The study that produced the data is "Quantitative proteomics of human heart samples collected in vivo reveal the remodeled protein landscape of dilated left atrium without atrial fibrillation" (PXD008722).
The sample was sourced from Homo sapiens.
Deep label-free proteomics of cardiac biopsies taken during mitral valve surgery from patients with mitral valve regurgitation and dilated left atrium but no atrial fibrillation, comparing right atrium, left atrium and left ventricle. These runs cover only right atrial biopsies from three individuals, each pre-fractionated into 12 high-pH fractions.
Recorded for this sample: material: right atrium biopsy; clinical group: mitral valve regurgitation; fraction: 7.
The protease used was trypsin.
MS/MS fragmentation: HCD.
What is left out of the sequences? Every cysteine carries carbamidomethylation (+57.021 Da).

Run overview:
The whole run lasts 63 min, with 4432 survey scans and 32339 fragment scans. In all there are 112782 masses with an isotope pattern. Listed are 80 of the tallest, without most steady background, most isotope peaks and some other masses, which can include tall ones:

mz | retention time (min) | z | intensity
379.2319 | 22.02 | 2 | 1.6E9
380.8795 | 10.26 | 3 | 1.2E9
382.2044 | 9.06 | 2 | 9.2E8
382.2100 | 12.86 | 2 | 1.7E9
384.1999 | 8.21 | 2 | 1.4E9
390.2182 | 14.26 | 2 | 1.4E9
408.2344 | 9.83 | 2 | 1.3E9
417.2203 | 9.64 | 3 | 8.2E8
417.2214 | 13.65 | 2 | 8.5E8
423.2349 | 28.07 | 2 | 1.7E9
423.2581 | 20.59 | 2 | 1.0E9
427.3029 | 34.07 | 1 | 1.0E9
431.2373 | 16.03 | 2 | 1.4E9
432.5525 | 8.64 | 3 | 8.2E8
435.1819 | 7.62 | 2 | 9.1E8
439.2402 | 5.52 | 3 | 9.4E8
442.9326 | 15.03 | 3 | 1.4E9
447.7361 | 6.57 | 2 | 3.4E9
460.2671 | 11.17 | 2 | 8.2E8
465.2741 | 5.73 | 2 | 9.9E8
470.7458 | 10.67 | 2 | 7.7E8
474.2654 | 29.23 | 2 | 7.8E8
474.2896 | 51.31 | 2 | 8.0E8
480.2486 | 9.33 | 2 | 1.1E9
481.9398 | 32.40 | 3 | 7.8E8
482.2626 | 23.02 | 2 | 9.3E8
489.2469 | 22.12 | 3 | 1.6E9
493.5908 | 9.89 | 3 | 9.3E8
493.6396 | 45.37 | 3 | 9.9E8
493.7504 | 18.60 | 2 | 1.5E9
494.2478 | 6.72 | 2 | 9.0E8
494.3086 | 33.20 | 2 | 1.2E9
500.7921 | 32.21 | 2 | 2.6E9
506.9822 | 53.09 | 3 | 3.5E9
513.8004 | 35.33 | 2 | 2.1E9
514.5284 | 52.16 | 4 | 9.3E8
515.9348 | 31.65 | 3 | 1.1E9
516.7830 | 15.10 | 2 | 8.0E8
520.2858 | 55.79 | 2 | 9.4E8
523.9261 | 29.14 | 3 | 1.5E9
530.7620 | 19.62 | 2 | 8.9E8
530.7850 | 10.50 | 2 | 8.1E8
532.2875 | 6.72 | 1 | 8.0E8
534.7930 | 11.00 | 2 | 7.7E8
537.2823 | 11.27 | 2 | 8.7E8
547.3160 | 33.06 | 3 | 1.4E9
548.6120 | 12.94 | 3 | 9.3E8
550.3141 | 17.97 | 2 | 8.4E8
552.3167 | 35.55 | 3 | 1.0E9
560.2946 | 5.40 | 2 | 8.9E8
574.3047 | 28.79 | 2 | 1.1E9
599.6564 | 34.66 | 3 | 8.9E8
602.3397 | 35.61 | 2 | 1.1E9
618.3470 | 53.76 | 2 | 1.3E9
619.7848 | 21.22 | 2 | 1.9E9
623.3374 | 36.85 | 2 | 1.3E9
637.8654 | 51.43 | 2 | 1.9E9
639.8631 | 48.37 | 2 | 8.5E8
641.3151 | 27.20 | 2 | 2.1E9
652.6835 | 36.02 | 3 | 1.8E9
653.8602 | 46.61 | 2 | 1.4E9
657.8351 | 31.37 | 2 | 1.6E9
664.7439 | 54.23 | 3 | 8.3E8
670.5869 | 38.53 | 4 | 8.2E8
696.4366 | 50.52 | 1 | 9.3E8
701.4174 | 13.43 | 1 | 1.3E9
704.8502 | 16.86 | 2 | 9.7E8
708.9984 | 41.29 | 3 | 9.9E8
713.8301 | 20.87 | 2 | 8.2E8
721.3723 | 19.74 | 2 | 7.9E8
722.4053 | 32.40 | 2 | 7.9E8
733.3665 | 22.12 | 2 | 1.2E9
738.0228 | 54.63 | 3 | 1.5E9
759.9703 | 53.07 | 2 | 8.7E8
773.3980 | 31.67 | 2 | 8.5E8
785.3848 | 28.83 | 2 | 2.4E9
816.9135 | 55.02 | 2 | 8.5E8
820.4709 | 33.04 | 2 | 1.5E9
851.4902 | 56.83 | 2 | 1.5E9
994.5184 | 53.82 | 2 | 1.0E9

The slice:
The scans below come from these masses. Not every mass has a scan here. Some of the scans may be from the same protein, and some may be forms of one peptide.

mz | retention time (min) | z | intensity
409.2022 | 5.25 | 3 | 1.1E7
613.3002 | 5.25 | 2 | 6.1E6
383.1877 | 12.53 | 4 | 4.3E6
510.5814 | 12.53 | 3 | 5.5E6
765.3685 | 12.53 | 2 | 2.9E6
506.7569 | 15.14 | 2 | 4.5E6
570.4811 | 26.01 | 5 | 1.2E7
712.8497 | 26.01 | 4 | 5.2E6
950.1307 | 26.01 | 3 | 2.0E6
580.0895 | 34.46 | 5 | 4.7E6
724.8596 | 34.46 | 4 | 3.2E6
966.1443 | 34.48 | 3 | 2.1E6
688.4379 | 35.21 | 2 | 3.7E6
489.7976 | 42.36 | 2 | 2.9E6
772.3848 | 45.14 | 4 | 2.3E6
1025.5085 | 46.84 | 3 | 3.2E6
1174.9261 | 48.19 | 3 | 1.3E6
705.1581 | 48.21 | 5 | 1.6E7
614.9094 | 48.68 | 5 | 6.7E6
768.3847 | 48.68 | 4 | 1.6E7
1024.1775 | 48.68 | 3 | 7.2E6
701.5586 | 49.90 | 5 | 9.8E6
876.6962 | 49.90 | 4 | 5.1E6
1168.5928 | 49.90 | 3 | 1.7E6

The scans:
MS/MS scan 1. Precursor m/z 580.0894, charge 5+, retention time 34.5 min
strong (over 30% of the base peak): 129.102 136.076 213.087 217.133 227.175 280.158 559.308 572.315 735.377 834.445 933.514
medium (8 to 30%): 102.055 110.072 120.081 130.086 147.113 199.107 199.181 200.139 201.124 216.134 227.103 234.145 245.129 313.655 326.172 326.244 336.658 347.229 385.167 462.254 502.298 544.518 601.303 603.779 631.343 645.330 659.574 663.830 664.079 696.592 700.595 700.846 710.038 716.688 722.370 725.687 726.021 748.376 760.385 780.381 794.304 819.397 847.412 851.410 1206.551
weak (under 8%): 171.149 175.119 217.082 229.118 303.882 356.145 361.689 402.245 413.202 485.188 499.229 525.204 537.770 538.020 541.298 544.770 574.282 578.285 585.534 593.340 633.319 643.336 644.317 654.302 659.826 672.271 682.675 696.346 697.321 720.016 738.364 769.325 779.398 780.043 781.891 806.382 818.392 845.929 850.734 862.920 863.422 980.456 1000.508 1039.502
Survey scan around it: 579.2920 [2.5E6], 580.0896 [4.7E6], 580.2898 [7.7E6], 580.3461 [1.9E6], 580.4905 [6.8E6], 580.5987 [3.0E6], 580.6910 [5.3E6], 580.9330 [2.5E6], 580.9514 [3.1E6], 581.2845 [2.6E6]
Likeliest peptide: PFGNTHN[+0.9840]KFKLNYKPEEEYPDLSK - 0.95
Protein: Creatine kinase M-type (CKM, P06732)
Ions assigned: immonium E 102.06, immonium H 110.07, immonium F 120.08, y1-H2O 129.10, y1-NH3 130.09, immonium Y 136.08, y1 147.11, int. PE-CO 199.11, int. LS 201.12, int. PD 213.09, y2-H2O 216.13, a2 217.13, int. PE 227.10, int. DL 229.12, y2 234.15, b2 245.13, y5++ 280.16, int. PDL 326.17, y3 347.23, int. PEE 356.15, y6++ 361.69, b7++ 385.17, int. PDLS 413.20, y4 462.25, int. PEEE 485.19, b5-H2O 499.23, y5-H2O 541.30, y5 559.31, b10-NH3++ 578.29, y10++ 603.78, b11++ 643.34, b6 654.30, b17+++ 682.68, y17+++ 710.04, y6 722.37, b18+++ 725.69, b18+++ iso1 726.02, y18+++ 748.38, b7 769.33, b19+++ 780.04, b19+++ iso1 780.38, b13++ 781.89, y13++ 806.38, b14++ 845.93, b21+++ 850.73, y7 851.41, y14++ 862.92, y14++ iso1 863.42, y8 980.46, y16++ 1000.51, y10 1206.55

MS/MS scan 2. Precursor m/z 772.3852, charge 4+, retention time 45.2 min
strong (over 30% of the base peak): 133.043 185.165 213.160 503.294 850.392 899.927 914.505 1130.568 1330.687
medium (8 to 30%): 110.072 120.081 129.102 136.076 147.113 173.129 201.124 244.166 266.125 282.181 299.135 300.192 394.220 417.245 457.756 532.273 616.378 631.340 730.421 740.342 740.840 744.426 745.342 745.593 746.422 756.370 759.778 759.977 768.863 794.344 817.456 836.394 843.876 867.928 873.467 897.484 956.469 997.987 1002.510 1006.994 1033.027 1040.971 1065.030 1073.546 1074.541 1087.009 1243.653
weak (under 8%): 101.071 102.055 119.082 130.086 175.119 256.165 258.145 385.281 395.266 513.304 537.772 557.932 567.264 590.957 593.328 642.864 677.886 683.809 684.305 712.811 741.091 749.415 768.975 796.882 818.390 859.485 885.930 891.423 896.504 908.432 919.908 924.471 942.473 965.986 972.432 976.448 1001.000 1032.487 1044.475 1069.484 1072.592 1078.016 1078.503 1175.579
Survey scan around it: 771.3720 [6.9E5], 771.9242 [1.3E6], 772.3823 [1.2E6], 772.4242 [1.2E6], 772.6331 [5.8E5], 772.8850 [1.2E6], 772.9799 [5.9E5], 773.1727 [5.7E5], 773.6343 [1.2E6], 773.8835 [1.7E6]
Likeliest peptide: KAGHPFM[+15.9949]W[+15.9949]NQHLGYVLTCPSNLGTGLR - 0.60; KAGHP[+15.9949]FM[+15.9949]WNQHLGYVLTCPSNLGTGLR - 0.05
The fragments leave the site open.
Protein: Creatine kinase M-type (CKM, P06732), if the peptide is right
Ions assigned, assuming the first: immonium Q 101.07, immonium H 110.07, b3-H2O++ 120.08, immonium C(cam) 133.04, immonium Y 136.08, y1 175.12, int. AGH 266.13, int. PSN 299.14, b4 394.22, y9++ 457.76, y5 503.29, y10++ 537.77, b14+++ 567.26, y6 616.38, b11++ 683.81, b11++ iso1 684.31, y7 730.42, b13++ 768.86, y8 817.46, b14++ 850.39, y9-NH3 897.48, b15++ 899.93, y9 914.51, b16++ 956.47, b17-H2O++ 997.99, b17++ 1006.99, y10 1074.54, b18-NH3++ 1078.50, b18++ 1087.01, y11 1175.58

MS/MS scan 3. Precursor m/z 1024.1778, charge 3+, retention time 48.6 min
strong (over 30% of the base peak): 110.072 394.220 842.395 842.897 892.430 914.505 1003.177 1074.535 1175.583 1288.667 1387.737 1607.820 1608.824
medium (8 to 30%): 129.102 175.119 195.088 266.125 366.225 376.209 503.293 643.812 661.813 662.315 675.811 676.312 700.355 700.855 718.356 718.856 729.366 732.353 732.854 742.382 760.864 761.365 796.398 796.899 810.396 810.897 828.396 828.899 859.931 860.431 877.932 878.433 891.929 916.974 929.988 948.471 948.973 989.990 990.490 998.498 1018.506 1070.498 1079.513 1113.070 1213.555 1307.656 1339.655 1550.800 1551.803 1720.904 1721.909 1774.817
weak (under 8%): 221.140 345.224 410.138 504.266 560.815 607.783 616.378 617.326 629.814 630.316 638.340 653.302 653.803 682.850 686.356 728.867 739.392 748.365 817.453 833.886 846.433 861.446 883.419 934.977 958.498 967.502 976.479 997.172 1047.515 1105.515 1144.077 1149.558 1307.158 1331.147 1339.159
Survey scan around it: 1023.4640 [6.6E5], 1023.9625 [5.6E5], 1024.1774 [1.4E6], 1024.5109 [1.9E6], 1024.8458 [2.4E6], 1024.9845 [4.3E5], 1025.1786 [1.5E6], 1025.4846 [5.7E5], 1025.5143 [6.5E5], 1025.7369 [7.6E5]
Likeliest peptide: KAGHPFM[+15.9949]WNQHLGYVLTCPSNLGTGLR - 0.99
Protein: Creatine kinase M-type (CKM, P06732)
Ions assigned: immonium H 110.07, y1 175.12, int. GH 195.09, int. QH 266.13, y3 345.22, a4 366.23, b4-H2O 376.21, b4 394.22, y5 503.29, y6 616.38, b6 638.34, b11++ 675.81, b11++ iso1 676.31, b12++ 732.35, b12++ iso1 732.85, b13++ 760.86, b13++ iso1 761.37, y8 817.45, b14-NH3++ 833.89, b14++ 842.40, b14++ iso1 842.90, b15-NH3++ 883.42, b15++ 891.93, b15++ iso1 892.43, y9 914.51, b16++ 948.47, b16++ iso1 948.97, b17-H2O++ 989.99, b17-NH3++ 990.49, parent-NH3+++ 1018.51, b18-NH3++ 1070.50, y10 1074.54, b10-CH4SO 1149.56, y11 1175.58, b10 1213.56, y12 1288.67, y23-CH4SO++ 1307.16, y23++ 1339.16, y13 1387.74, y14 1550.80, y14 iso1 1551.80, y15 1607.82, y15 iso1 1608.82, y16 1720.90, y16 iso1 1721.91

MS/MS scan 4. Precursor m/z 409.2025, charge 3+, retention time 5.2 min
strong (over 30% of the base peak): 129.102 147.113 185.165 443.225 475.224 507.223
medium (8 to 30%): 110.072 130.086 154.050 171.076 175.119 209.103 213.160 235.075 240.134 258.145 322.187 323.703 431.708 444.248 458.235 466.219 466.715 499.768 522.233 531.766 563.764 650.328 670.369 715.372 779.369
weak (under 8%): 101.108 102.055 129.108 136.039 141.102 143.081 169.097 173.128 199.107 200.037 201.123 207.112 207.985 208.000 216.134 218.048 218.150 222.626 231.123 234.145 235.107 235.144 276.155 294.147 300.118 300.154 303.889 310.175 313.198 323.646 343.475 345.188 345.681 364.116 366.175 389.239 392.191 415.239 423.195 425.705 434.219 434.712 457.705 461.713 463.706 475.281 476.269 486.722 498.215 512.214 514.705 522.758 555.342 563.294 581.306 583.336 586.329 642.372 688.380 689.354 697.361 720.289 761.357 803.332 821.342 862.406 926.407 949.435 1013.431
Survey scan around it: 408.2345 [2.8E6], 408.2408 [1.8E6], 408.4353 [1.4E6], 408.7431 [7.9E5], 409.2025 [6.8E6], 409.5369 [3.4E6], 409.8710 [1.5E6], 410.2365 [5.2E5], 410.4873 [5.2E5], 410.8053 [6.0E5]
Likeliest peptide: VISM[+15.9949]EKGGNM[+15.9949]K - 0.99
Protein: Creatine kinase M-type (CKM, P06732) (or a close relative)
Ions assigned: immonium K 101.11, immonium E 102.06, y1-H2O 129.10, y1-NH3 130.09, y1 147.11, a2 185.17, b2 213.16, y2 294.15, int. SM[+15.9949]E 364.12, y8-CH4SO++ 431.71, y5-CH4SO 458.24, y8++ 463.71, y9-CH4SO++ 475.22, y9-H2O++ 498.22, y9++ 507.22, y5 522.23, y10-CH4SO++ 531.77, y10++ 563.76, y6-CH4SO 586.33, y6 650.33, y7-CH4SO 715.37, y7-H2O 761.36, y7 779.37, y8-CH4SO 862.41, y8 926.41, y9-CH4SO 949.44, y9 1013.43

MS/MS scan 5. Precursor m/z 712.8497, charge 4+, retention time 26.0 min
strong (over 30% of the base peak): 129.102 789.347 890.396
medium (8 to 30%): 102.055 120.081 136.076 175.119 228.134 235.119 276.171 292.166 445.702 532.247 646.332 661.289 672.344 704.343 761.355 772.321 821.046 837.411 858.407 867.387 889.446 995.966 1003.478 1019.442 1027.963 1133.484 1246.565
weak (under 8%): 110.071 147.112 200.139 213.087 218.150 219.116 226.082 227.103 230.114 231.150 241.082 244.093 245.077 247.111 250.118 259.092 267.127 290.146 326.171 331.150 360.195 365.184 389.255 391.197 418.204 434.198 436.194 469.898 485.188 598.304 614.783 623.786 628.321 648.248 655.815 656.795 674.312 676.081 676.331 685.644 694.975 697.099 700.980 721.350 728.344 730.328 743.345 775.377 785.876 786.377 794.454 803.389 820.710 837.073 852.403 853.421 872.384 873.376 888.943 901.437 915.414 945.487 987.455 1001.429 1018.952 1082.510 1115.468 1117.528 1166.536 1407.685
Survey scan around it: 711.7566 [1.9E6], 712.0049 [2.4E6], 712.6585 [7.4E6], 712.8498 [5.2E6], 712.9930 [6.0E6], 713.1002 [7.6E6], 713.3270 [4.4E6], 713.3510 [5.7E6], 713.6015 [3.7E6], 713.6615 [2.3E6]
Likeliest peptide: FKLNYKPEEEYPDLSKHNNHM[+15.9949]AK - 0.99
Protein: Creatine kinase M-type (CKM, P06732)
Ions assigned: immonium E 102.06, immonium H 110.07, immonium F 120.08, y1-H2O 129.10, immonium Y 136.08, y1 147.11, y2-H2O 200.14, y2 218.15, b2 276.17, int. PDL 326.17, y3 365.18, b3 389.26, int. LNY 391.20, y7++ 434.20, y12+++ 469.90, int. PEEE 485.19, y10++ 598.30, int. PEEEY 648.25, y11++ 655.82, y12-CH4SO++ 672.34, y22++++ 676.08, y22++++ iso1 676.33, y17+++ 685.64, y12++ 704.34, b11++ 721.35, y18+++ 728.34, y6 730.33, y13++ 785.88, y13++ iso1 786.38, b6 794.45, y7-CH4SO 803.39, y20+++ 820.71, y20+++ iso1 821.05, y21+++ 858.41, y7 867.39, y17-CH4SO++ 995.97, y17-H2O++ 1018.95, y17-NH3++ 1019.44, y17++ 1027.96, y9 1082.51, y12 1407.69

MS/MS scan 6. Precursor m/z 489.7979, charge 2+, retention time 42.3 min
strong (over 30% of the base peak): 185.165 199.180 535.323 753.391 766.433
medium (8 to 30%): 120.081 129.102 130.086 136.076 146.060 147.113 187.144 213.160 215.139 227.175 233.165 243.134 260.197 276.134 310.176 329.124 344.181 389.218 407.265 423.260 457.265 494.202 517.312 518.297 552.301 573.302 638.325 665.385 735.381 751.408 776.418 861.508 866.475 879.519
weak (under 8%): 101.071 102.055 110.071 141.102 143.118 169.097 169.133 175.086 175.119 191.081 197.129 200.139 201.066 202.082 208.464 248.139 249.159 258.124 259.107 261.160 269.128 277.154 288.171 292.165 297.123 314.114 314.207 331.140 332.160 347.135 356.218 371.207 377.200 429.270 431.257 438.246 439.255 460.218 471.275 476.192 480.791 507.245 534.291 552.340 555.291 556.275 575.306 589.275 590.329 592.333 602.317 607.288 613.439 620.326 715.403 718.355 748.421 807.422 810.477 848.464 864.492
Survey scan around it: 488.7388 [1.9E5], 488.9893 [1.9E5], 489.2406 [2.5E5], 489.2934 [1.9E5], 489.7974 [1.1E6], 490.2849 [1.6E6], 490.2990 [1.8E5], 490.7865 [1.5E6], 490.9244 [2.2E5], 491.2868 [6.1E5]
Likeliest peptide: VLTLELYK - 0.99
Protein: Creatine kinase M-type (CKM, P06732)
Ions assigned: immonium E 102.06, y1-H2O 129.10, y1-NH3 130.09, immonium Y 136.08, y1 147.11, a2 185.17, b2 213.16, y2-H2O 292.17, y2 310.18, b3 314.21, int. TLE 344.18, int. LEL 356.22, y3 423.26, y7-H2O++ 431.26, int. LTLE 457.27, parent-H2O++ 480.79, y4-H2O 534.29, y4 552.30, y5 665.39, y6-H2O 748.42, y6 766.43, y7-H2O 861.51, y7 879.52

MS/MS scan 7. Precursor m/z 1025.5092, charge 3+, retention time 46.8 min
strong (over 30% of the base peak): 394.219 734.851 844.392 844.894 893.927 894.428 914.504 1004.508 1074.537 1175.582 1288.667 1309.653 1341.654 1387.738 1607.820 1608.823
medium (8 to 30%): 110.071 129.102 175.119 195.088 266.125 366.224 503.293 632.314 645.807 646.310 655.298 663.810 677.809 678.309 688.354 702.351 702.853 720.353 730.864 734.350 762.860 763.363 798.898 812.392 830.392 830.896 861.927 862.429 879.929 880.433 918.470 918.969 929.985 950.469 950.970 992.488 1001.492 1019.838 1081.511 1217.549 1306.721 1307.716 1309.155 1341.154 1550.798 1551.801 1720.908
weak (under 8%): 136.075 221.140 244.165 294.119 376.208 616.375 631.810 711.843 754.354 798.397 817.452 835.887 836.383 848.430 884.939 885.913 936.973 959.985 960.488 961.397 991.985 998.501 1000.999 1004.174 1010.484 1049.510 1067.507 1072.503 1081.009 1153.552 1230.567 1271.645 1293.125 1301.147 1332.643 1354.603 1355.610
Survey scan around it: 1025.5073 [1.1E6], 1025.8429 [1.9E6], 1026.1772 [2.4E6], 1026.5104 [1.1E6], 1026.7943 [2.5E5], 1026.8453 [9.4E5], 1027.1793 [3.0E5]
Relative to scan 3, the neutral mass is about 3.99 Da heavier. Recurring here: scan 3's y9, y10, y11, y12, y13, y14, y15 and y16. Shifted by that mass, divided by the ion's charge: that scan's b10 to 1217.55, b11++ to 677.81, b12++ to 734.35, b13++ to 762.86, b14++ to 844.39.
Likeliest peptide: KAGHPFM[+15.9949]W[+3.9949]NQHLGYVLTCPSNLGTGLR - 0.80
Protein: Creatine kinase M-type (CKM, P06732), if the peptide is right
Ions assigned: immonium H 110.07, immonium Y 136.08, y1 175.12, int. GH 195.09, int. QH 266.13, a4 366.22, b4-H2O 376.21, b4 394.22, y5 503.29, y6 616.38, b11++ 677.81, b11++ iso1 678.31, b12++ 734.35, b12++ iso1 734.85, b13-NH3++ 754.35, b13++ 762.86, b13++ iso1 763.36, y8 817.45, b14-NH3++ 835.89, b14-NH3++ iso1 836.38, b14++ 844.39, b14++ iso1 844.89, b15++ 893.93, b15++ iso1 894.43, y9 914.50, b16++ 950.47, b16++ iso1 950.97, b17-H2O++ 991.99, b17-NH3++ 992.49, b17++ 1001.00, b17++ iso1 1001.49, parent-CH4SO+++ 1004.17, parent-NH3+++ 1019.84, b18-NH3++ 1072.50, y10 1074.54, b18++ 1081.01, b18++ iso1 1081.51, b10-CH4SO 1153.55, y11 1175.58, b10 1217.55, y12-NH3 1271.65, y12 1288.67, y23-CH4SO++ 1309.16, y23-NH3++ 1332.64, y23++ 1341.15, b11 1354.60, b11 iso1 1355.61, y13 1387.74, y14 1550.80, y14 iso1 1551.80, y15 1607.82, y15 iso1 1608.82, y16 1720.91

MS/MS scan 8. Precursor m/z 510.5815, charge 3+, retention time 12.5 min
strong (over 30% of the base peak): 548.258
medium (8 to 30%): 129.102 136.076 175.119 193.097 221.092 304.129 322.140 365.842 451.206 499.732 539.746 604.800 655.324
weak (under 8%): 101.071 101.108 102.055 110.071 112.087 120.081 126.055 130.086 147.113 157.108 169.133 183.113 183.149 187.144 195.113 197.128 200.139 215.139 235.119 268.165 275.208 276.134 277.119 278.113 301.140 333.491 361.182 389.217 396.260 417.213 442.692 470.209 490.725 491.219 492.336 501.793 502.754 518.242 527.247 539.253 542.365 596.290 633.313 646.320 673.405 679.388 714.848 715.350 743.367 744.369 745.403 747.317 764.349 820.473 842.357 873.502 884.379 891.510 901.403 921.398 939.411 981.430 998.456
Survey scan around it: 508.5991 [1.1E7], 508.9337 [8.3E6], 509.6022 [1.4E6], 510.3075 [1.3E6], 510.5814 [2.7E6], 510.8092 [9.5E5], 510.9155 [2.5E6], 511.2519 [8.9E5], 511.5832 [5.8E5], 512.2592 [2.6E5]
Likeliest peptide: GYTLPPHCSRGER - 0.99
Protein: Creatine kinase M-type (CKM, P06732)
Ions assigned: immonium E 102.06, immonium H 110.07, immonium R-NH3 112.09, immonium Y 136.08, y1-H2O 157.11, y1 175.12, int. TL-CO 187.14, a2 193.10, int. PP 195.11, int. TL-H2O 197.13, int. TL 215.14, b2 221.09, int. PH 235.12, b3-H2O 304.13, b3 322.14, y3 361.18, b4-H2O 417.21, y7-NH3++ 442.69, y7++ 451.21, y8-H2O++ 490.73, y8-NH3++ 491.22, y8++ 499.73, y9-H2O++ 539.25, y9-NH3++ 539.75, y9++ 548.26, y10-NH3++ 596.29, y10++ 604.80, y11-H2O++ 646.32, y11++ 655.32, y6-NH3 747.32, y6 764.35, y7-NH3 884.38, y7 901.40, y8-NH3 981.43, y8 998.46

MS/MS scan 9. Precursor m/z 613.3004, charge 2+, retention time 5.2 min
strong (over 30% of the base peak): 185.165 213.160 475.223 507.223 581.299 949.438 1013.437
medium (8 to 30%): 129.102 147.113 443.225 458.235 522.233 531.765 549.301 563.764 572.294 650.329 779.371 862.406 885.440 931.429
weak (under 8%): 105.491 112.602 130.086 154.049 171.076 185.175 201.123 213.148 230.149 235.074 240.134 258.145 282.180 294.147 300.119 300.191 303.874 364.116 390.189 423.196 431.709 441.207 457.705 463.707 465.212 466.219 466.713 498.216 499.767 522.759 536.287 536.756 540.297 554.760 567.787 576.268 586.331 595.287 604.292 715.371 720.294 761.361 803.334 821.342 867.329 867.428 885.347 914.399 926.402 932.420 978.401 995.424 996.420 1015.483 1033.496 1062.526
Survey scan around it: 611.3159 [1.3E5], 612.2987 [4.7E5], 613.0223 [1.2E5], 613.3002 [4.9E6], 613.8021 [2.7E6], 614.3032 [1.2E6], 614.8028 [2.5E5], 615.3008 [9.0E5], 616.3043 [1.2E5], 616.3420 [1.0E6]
Same neutral mass as scan 4, at another charge and at about the same time. Recurring here: that scan's y5, y6, y7, y8, y8++, y9, y9++ and y10++.
Likeliest peptide: VISM[+15.9949]EKGGNM[+15.9949]K - 0.99
Protein: Creatine kinase M-type (CKM, P06732) (or a close relative)
Ions assigned: y1-H2O 129.10, y1-NH3 130.09, y1 147.11, a2 185.17, int. IS 201.12, b2 213.16, y2-CH4SO 230.15, int. SM[+15.9949] 235.07, int. EK-H2O 240.13, int. EK 258.15, b3-H2O 282.18, y2 294.15, b3 300.19, int. SM[+15.9949]E 364.12, y7++ 390.19, y8-CH4SO++ 431.71, y5-CH4SO 458.24, y8++ 463.71, y4 465.21, y9-CH4SO++ 475.22, y9-H2O++ 498.22, y9++ 507.22, y5 522.23, y10-CH4SO++ 531.77, y10-H2O++ 554.76, y10++ 563.76, b5 576.27, parent-CH4SO++ 581.30, y6-CH4SO 586.33, parent-H2O++ 604.29, y6 650.33, y7-CH4SO 715.37, y7-H2O 761.36, y7 779.37, y8-CH4SO 862.41, y8 926.40, y9-CH4SO 949.44, y9-H2O 995.42, y9-H2O iso1 996.42, y9 1013.44, b10-CH4SO 1015.48, y10-CH4SO 1062.53

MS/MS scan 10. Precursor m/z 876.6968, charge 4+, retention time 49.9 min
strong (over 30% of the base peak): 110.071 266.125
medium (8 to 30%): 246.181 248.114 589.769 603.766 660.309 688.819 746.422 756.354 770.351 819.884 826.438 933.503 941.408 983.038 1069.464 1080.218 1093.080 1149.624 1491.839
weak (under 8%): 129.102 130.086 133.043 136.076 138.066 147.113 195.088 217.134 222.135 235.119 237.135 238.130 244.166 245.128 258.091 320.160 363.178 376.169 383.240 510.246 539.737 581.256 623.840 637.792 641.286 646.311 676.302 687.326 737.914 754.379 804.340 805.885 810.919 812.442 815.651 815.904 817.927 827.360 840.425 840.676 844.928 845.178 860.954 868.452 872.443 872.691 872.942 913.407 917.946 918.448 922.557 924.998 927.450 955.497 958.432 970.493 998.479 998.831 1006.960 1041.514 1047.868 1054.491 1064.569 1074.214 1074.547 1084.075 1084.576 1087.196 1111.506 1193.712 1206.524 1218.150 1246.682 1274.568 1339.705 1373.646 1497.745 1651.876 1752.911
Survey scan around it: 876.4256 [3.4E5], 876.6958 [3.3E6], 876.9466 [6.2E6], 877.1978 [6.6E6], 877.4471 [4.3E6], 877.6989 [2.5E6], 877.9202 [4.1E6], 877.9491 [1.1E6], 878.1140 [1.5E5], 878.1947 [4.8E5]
Likeliest peptide: AGHPFMWNQHLGYVLTCPSNLGTGLRGGVHVK - 0.99
Protein: Creatine kinase M-type (CKM, P06732)
Ions assigned: immonium H 110.07, y1-H2O 129.10, y1-NH3 130.09, immonium C(cam) 133.04, immonium Y 136.08, y1 147.11, int. GH 195.09, int. PF-CO 217.13, int. HP 235.12, int. VH 237.14, a3 238.13, int. PF 245.13, y2 246.18, b3-H2O 248.11, int. CP 258.09, b3 266.13, int. GYV 320.16, b4 363.18, int. PFM 376.17, y3 383.24, b5 510.25, b10++ 603.77, b6 641.29, b11++ 660.31, b12++ 688.82, y15-NH3++ 737.91, y15++ 746.42, b13++ 770.35, y23+++ 812.44, y16-NH3++ 817.93, b14++ 819.88, y16++ 826.44, b7 827.36, y17-NH3++ 868.45, parent-NH3++++ 872.44, parent-NH3++++ iso1 872.69, parent-NH3++++ iso2 872.94, a8 913.41, b16-H2O++ 917.95, b16-H2O++ iso1 918.45, y9 922.56, y18-NH3++ 925.00, y18++ 933.50, b8 941.41, y19++ 983.04, b17++ 1006.96, y28+++ 1047.87, y20++ 1064.57, b9 1069.46, y29+++ 1080.22, y21-H2O++ 1084.08, y21-NH3++ 1084.58, y21++ 1093.08, y22++ 1149.62, y12 1193.71, b10 1206.52, y23++ 1218.15, y15 1491.84, y16 1651.88, y17 1752.91

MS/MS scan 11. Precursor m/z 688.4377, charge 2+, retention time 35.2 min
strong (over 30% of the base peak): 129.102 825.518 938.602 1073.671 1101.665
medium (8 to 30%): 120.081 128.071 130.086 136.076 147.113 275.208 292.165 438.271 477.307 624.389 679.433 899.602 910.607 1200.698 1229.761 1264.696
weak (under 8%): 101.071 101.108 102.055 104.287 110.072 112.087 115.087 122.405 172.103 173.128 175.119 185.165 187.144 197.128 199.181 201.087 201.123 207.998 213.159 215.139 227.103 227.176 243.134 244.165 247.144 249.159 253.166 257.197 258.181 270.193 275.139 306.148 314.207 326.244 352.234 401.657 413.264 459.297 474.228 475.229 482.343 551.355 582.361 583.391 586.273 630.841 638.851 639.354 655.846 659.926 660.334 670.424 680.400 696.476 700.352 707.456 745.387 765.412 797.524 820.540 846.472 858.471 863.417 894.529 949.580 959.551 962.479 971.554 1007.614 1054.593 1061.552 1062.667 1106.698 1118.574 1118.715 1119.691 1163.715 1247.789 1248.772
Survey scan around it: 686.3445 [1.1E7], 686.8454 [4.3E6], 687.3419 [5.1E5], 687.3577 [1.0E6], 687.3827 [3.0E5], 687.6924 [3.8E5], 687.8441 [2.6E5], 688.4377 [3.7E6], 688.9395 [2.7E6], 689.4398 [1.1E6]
Against scan 6, this peptide measures about 397.28 Da heavier. Shared peaks include that scan's b2 and b3. Moved by the same mass: that scan's y2 to 707.46 (y5 here), y3 to 820.54 (y6 here), y4 to 949.58 (y7 here), y5 to 1062.67 (y8 here), y6 to 1163.72 (y9 here).
Likeliest peptide: VLTLELYKKLR - 0.70
Protein: Creatine kinase M-type (CKM, P06732), if the peptide is right
Ions assigned: immonium K 101.11, immonium E 102.06, immonium R-NH3 112.09, immonium Y 136.08, y1 175.12, a2 185.17, b2 213.16, y2-H2O 270.19, b3 314.21, y9++ 582.36, parent-H2O++ 679.43, y5 707.46, y6 820.54, y7 949.58, y8 1062.67, y9 1163.72

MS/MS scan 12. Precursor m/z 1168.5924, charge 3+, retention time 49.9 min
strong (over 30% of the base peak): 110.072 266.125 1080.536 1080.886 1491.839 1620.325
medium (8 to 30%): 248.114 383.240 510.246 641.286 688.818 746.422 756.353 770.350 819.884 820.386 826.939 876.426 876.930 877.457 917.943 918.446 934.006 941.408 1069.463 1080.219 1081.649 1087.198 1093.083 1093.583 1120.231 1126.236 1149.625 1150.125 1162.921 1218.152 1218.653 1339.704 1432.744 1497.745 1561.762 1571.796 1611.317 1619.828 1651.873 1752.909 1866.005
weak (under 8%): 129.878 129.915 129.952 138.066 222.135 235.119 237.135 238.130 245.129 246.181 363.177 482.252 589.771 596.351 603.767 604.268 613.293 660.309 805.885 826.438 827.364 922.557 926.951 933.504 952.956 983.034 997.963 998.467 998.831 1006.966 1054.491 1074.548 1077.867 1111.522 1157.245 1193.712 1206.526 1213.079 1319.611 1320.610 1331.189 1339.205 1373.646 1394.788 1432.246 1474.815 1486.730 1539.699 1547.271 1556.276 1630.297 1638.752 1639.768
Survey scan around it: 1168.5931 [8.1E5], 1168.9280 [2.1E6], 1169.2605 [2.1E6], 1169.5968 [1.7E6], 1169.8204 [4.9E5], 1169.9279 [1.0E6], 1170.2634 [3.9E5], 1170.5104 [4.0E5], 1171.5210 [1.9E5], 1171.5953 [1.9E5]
Same neutral mass as scan 10, in a different charge state and at about the same time. Shared peaks include scan 10's y16++, y17, y18++, y19++, y21++, y22++, y23++ and y29+++.
Likeliest peptide: AGHPFMWNQHLGYVLTCPSNLGTGLRGGVHVK - 0.99
Protein: Creatine kinase M-type (CKM, P06732)
Ions assigned: immonium H 110.07, int. HP 235.12, int. VH 237.14, a3 238.13, int. PF 245.13, y2 246.18, b3-H2O 248.11, b3 266.13, b4 363.18, y3 383.24, a5 482.25, b5 510.25, y6 596.35, b10++ 603.77, b10++ iso1 604.27, a6 613.29, b6 641.29, b11++ 660.31, b12++ 688.82, y15++ 746.42, b13++ 770.35, b14++ 819.88, b14++ iso1 820.39, y16++ 826.44, y16++ iso1 826.94, b7 827.36, b15++ 876.43, b15++ iso1 876.93, b16-H2O++ 917.94, b16-NH3++ 918.45, y9 922.56, b16++ 926.95, y18++ 933.50, y18++ iso1 934.01, b8 941.41, y19++ 983.03, b17-H2O++ 997.96, b17-H2O++ iso1 998.47, b17++ 1006.97, b9 1069.46, y29+++ 1080.22, y21++ 1093.08, y21++ iso1 1093.58, y22++ 1149.63, y22++ iso1 1150.13, parent-NH3+++ 1162.92, y12 1193.71, b10 1206.53, y23++ 1218.15, y23++ iso1 1218.65, b11 1319.61, b11 iso1 1320.61, y25++ 1339.21, y25++ iso1 1339.70, y14 1394.79, y26++ 1432.25, y15-NH3 1474.82, y15 1491.84, b13 1539.70, y29-NH3++ 1611.32, y29++ 1619.83, b14 1638.75, b14 iso1 1639.77, y16 1651.87, y17 1752.91, y18 1866.01

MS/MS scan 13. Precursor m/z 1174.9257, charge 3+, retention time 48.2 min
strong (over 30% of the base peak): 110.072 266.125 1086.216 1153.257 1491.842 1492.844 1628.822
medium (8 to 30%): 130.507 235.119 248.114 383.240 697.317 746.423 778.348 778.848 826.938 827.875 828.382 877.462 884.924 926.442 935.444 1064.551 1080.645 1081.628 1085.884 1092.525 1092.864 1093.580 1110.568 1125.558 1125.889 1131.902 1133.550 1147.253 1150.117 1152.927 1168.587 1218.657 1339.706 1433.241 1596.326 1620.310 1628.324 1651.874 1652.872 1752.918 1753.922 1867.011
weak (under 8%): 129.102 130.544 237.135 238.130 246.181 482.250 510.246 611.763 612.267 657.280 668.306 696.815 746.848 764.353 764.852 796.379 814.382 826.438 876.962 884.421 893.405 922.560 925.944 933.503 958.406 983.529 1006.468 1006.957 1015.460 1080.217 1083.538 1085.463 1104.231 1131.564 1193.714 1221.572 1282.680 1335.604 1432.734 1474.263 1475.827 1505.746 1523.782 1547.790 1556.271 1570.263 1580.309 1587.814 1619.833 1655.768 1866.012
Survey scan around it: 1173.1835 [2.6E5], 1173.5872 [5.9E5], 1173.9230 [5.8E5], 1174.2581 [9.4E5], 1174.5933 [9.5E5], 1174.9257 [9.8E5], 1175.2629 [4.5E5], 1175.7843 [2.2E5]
Likeliest peptide: AGHPFM[+15.9949]WNQHLGYVLTCPSNLGTGLRGGVHVK as its M+3 isotope - 0.80; AGHPFM[+15.9949]WNQHLGYVLTCPSN[+0.9840]LGTGLRGGVHVK as its M+2 isotope - 0.15
A deamidated peptide is hard to tell from a heavier isotope of the unmodified one.
Protein: Creatine kinase M-type (CKM, P06732)
Ions assigned, assuming the first: immonium H 110.07, y1-H2O 129.10, a3 238.13, y2 246.18, b3-H2O 248.11, b3 266.13, y3 383.24, a5 482.25, b5 510.25, b10++ 611.76, b10++ iso1 612.27, b6 657.28, b11++ 668.31, b12++ 696.82, b12++ iso1 697.32, y15++ 746.42, b13++ 778.35, b13++ iso1 778.85, y16++ 826.44, y16++ iso1 826.94, b14++ 827.88, b14++ iso1 828.38, y17++ 876.96, y17++ iso1 877.46, b15++ 884.42, b15++ iso1 884.92, b8-CH4SO 893.41, y9 922.56, b16-H2O++ 925.94, b16-NH3++ 926.44, y18++ 933.50, b9 1085.46, y12 1193.71, b11 1335.60, y15 1491.84, y15 iso1 1492.84, y27++ 1505.75, y16 1651.87, y16 iso1 1652.87, y17 1752.92, y17 iso1 1753.92, y18 1866.01, y18 iso1 1867.01

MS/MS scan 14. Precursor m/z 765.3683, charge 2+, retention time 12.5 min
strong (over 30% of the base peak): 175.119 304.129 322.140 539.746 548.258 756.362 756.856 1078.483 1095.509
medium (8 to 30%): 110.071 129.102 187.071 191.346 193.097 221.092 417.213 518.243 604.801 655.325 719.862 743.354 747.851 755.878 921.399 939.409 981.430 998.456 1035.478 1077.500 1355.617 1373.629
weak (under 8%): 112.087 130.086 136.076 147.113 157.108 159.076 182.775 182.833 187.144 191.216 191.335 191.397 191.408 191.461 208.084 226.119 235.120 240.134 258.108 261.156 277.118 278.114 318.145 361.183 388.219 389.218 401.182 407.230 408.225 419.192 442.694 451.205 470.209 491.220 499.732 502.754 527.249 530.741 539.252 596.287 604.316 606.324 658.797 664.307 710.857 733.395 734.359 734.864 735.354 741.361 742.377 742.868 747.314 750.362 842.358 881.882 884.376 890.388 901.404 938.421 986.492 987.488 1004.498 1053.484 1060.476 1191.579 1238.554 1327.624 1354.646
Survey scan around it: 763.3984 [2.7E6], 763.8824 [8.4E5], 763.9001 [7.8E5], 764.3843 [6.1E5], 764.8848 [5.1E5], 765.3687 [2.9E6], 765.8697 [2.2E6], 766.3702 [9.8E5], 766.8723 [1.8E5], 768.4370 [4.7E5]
Same neutral mass as scan 8, at another charge and at about the same time. Recurring here: that scan's y3, y7, y7++, y8, y8++, y9++, y10++ and y11++.
Likeliest peptide: GYTLPPHCSRGER - 0.99
Protein: Creatine kinase M-type (CKM, P06732)
Ions assigned: immonium H 110.07, immonium R-NH3 112.09, immonium Y 136.08, y1-H2O 157.11, int. GE-CO 159.08, y1 175.12, int. GE 187.07, a2 193.10, b2 221.09, int. PH 235.12, b3-H2O 304.13, b3 322.14, y3 361.18, b4-H2O 417.21, y7-NH3++ 442.69, y7++ 451.21, y8-NH3++ 491.22, y8++ 499.73, y9-H2O++ 539.25, y9-NH3++ 539.75, y9++ 548.26, y10-NH3++ 596.29, y5 604.32, y10++ 604.80, y11++ 655.33, y6-NH3 747.31, parent-H2O++ 756.36, parent-NH3++ 756.86, y7-NH3 884.38, y7 901.40, y8-NH3 981.43, y8 998.46, y9-H2O 1077.50, y9-NH3 1078.48, y9 1095.51, y10-NH3 1191.58, a12 1327.62, b12 1355.62

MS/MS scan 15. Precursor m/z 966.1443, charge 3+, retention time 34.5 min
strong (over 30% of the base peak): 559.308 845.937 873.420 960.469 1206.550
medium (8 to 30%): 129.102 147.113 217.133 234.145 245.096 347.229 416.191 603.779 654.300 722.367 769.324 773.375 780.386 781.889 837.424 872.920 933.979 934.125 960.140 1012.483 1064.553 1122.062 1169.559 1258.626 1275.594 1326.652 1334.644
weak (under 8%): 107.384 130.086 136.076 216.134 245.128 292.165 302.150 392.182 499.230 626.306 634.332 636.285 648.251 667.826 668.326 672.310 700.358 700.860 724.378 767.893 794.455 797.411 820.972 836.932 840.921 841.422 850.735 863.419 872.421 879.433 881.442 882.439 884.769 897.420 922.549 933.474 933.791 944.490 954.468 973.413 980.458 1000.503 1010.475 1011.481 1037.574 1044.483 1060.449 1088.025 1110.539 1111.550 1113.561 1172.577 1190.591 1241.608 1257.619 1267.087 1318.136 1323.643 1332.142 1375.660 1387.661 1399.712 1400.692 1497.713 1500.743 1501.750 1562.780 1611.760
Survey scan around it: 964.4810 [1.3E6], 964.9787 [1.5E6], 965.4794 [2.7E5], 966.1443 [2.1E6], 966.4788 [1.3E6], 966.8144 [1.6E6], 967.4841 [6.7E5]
The same neutral mass as scan 1, at another charge and at about the same time. Shared peaks include that scan's y2, y3, y5, y6, y8, y10, y10++ and y16++.
Likeliest peptide: PFGNTHN[+0.9840]KFKLNYKPEEEYPDLSK - 0.99
Protein: Creatine kinase M-type (CKM, P06732)
Ions assigned: y1-H2O 129.10, y1-NH3 130.09, immonium Y 136.08, y1 147.11, y2-H2O 216.13, a2 217.13, y2 234.15, b2 245.13, int. YK 292.17, b3 302.15, y3 347.23, b4 416.19, b5-H2O 499.23, y5 559.31, y10++ 603.78, a6 626.31, b11-H2O++ 634.33, b6-H2O 636.29, int. PEEEY 648.25, b6 654.30, y11++ 667.83, y11++ iso1 668.33, b12++ 700.36, b12++ iso1 700.86, y6 722.37, b7 769.32, b13-NH3++ 773.38, b13++ 781.89, b14-H2O++ 836.93, b14-NH3++ 837.42, b14++ 845.94, y22+++ 884.77, b8 897.42, y23+++ 933.79, y23+++ iso1 934.13, parent-H2O+++ 960.14, parent-NH3+++ 960.47, y8 980.46, y16++ 1000.50, b9 1044.48, y17++ 1064.55, b18++ 1088.03, y18-NH3++ 1113.56, y18++ 1122.06, b19++ 1169.56, b10 1172.58, y19++ 1190.59, y10 1206.55, b21-NH3++ 1267.09, b21++ 1275.59, y22-NH3++ 1318.14, y22++ 1326.65, b22++ 1332.14, y11 1334.64, b23++ 1375.66, b12 1399.71, y12 1497.71, b13 1562.78, y13 1611.76

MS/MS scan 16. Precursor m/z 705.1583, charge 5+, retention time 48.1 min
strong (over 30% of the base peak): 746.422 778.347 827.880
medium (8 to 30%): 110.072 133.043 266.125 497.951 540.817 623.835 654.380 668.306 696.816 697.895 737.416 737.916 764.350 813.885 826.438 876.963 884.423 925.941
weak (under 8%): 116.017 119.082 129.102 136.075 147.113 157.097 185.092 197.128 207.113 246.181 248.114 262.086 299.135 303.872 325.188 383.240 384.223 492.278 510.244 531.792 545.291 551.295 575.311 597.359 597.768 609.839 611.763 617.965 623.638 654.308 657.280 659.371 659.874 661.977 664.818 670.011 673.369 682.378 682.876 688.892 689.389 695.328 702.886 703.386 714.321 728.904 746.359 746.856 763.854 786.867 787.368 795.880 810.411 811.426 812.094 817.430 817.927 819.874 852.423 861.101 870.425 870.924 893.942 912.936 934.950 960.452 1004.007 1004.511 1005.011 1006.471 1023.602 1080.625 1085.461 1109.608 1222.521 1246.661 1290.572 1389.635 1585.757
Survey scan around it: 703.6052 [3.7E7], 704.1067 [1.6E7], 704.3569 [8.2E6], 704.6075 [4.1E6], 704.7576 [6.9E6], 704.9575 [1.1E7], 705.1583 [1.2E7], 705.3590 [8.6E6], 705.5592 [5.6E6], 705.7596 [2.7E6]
Likeliest peptide: AGHPFM[+15.9949]WNQHLGYVLTCPSNLGTGLRGGVHVK as its M+2 isotope - 0.98
Protein: Creatine kinase M-type (CKM, P06732)
Ions assigned: immonium H 110.07, y1-H2O 129.10, immonium C(cam) 133.04, immonium Y 136.08, y1 147.11, int. GV 157.10, int. PS 185.09, y2 246.18, b3-H2O 248.11, int. TC 262.09, b3 266.13, int. PSN 299.14, y3 383.24, y15+++ 497.95, b5 510.24, y11++ 540.82, y16+++ 551.30, y12++ 597.36, b10++ 611.76, b16+++ 623.64, y13++ 654.38, b6 657.28, b11++ 668.31, y14-H2O++ 688.89, y14-NH3++ 689.39, b12++ 696.82, y14++ 697.90, y15-H2O++ 737.42, y15-NH3++ 737.92, y15++ 746.42, b13++ 778.35, y16-H2O++ 817.43, y16-NH3++ 817.93, y16++ 826.44, b14++ 827.88, y17++ 876.96, b15++ 884.42, b16-H2O++ 925.94, b16++ 934.95, y10 1023.60, y11 1080.63, b9 1085.46, b10 1222.52

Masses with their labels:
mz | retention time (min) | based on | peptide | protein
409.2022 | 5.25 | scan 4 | VISM[+15.9949]EKGGNM[+15.9949]K | CKM (or a close relative)
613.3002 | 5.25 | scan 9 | VISM[+15.9949]EKGGNM[+15.9949]K | CKM (or a close relative)
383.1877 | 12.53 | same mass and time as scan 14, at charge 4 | GYTLPPHCSRGER | CKM
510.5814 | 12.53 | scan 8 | GYTLPPHCSRGER | CKM
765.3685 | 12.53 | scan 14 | GYTLPPHCSRGER | CKM
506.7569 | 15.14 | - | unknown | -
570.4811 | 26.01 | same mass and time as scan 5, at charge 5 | FKLNYKPEEEYPDLSKHNNHM[+15.9949]AK | CKM
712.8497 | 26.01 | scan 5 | FKLNYKPEEEYPDLSKHNNHM[+15.9949]AK | CKM
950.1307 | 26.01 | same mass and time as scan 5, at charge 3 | FKLNYKPEEEYPDLSKHNNHM[+15.9949]AK | CKM
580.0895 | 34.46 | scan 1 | PFGNTHN[+0.9840]KFKLNYKPEEEYPDLSK | CKM
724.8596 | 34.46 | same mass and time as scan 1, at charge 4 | PFGNTHN[+0.9840]KFKLNYKPEEEYPDLSK | CKM
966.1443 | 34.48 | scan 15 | PFGNTHN[+0.9840]KFKLNYKPEEEYPDLSK | CKM
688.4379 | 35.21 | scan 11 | VLTLELYKKLR (uncertain) | CKM, if the peptide is right
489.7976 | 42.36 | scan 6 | VLTLELYK | CKM
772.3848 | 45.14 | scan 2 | KAGHPFM[+15.9949]W[+15.9949]NQHLGYVLTCPSNLGTGLR (uncertain) | CKM, if the peptide is right
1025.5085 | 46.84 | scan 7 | KAGHPFM[+15.9949]W[+3.9949]NQHLGYVLTCPSNLGTGLR (uncertain) | CKM, if the peptide is right
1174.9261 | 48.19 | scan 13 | AGHPFM[+15.9949]WNQHLGYVLTCPSNLGTGLRGGVHVK as its M+3 isotope (uncertain) | CKM
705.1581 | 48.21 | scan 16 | AGHPFM[+15.9949]WNQHLGYVLTCPSNLGTGLRGGVHVK as its M+2 isotope | CKM
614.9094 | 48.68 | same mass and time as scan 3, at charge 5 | KAGHPFM[+15.9949]WNQHLGYVLTCPSNLGTGLR | CKM
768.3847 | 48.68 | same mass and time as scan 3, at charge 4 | KAGHPFM[+15.9949]WNQHLGYVLTCPSNLGTGLR | CKM
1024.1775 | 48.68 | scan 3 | KAGHPFM[+15.9949]WNQHLGYVLTCPSNLGTGLR | CKM
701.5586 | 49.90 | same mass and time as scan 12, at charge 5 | AGHPFMWNQHLGYVLTCPSNLGTGLRGGVHVK | CKM
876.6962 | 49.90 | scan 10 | AGHPFMWNQHLGYVLTCPSNLGTGLRGGVHVK | CKM
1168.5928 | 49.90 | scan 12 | AGHPFMWNQHLGYVLTCPSNLGTGLRGGVHVK | CKM

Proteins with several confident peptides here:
- Scans 1, 3, 4, 5, 6, 8, 9, 10, 12, 13, 14, 15 and 16: 7 peptides of Creatine kinase M-type (CKM, P06732). These scans cover residues 2-40, 139-151, 237-247 and 266-298 of its 381 residues. 1 of the peptides could also come from a close relative. Scans 2, 7 and 11 may belong here too.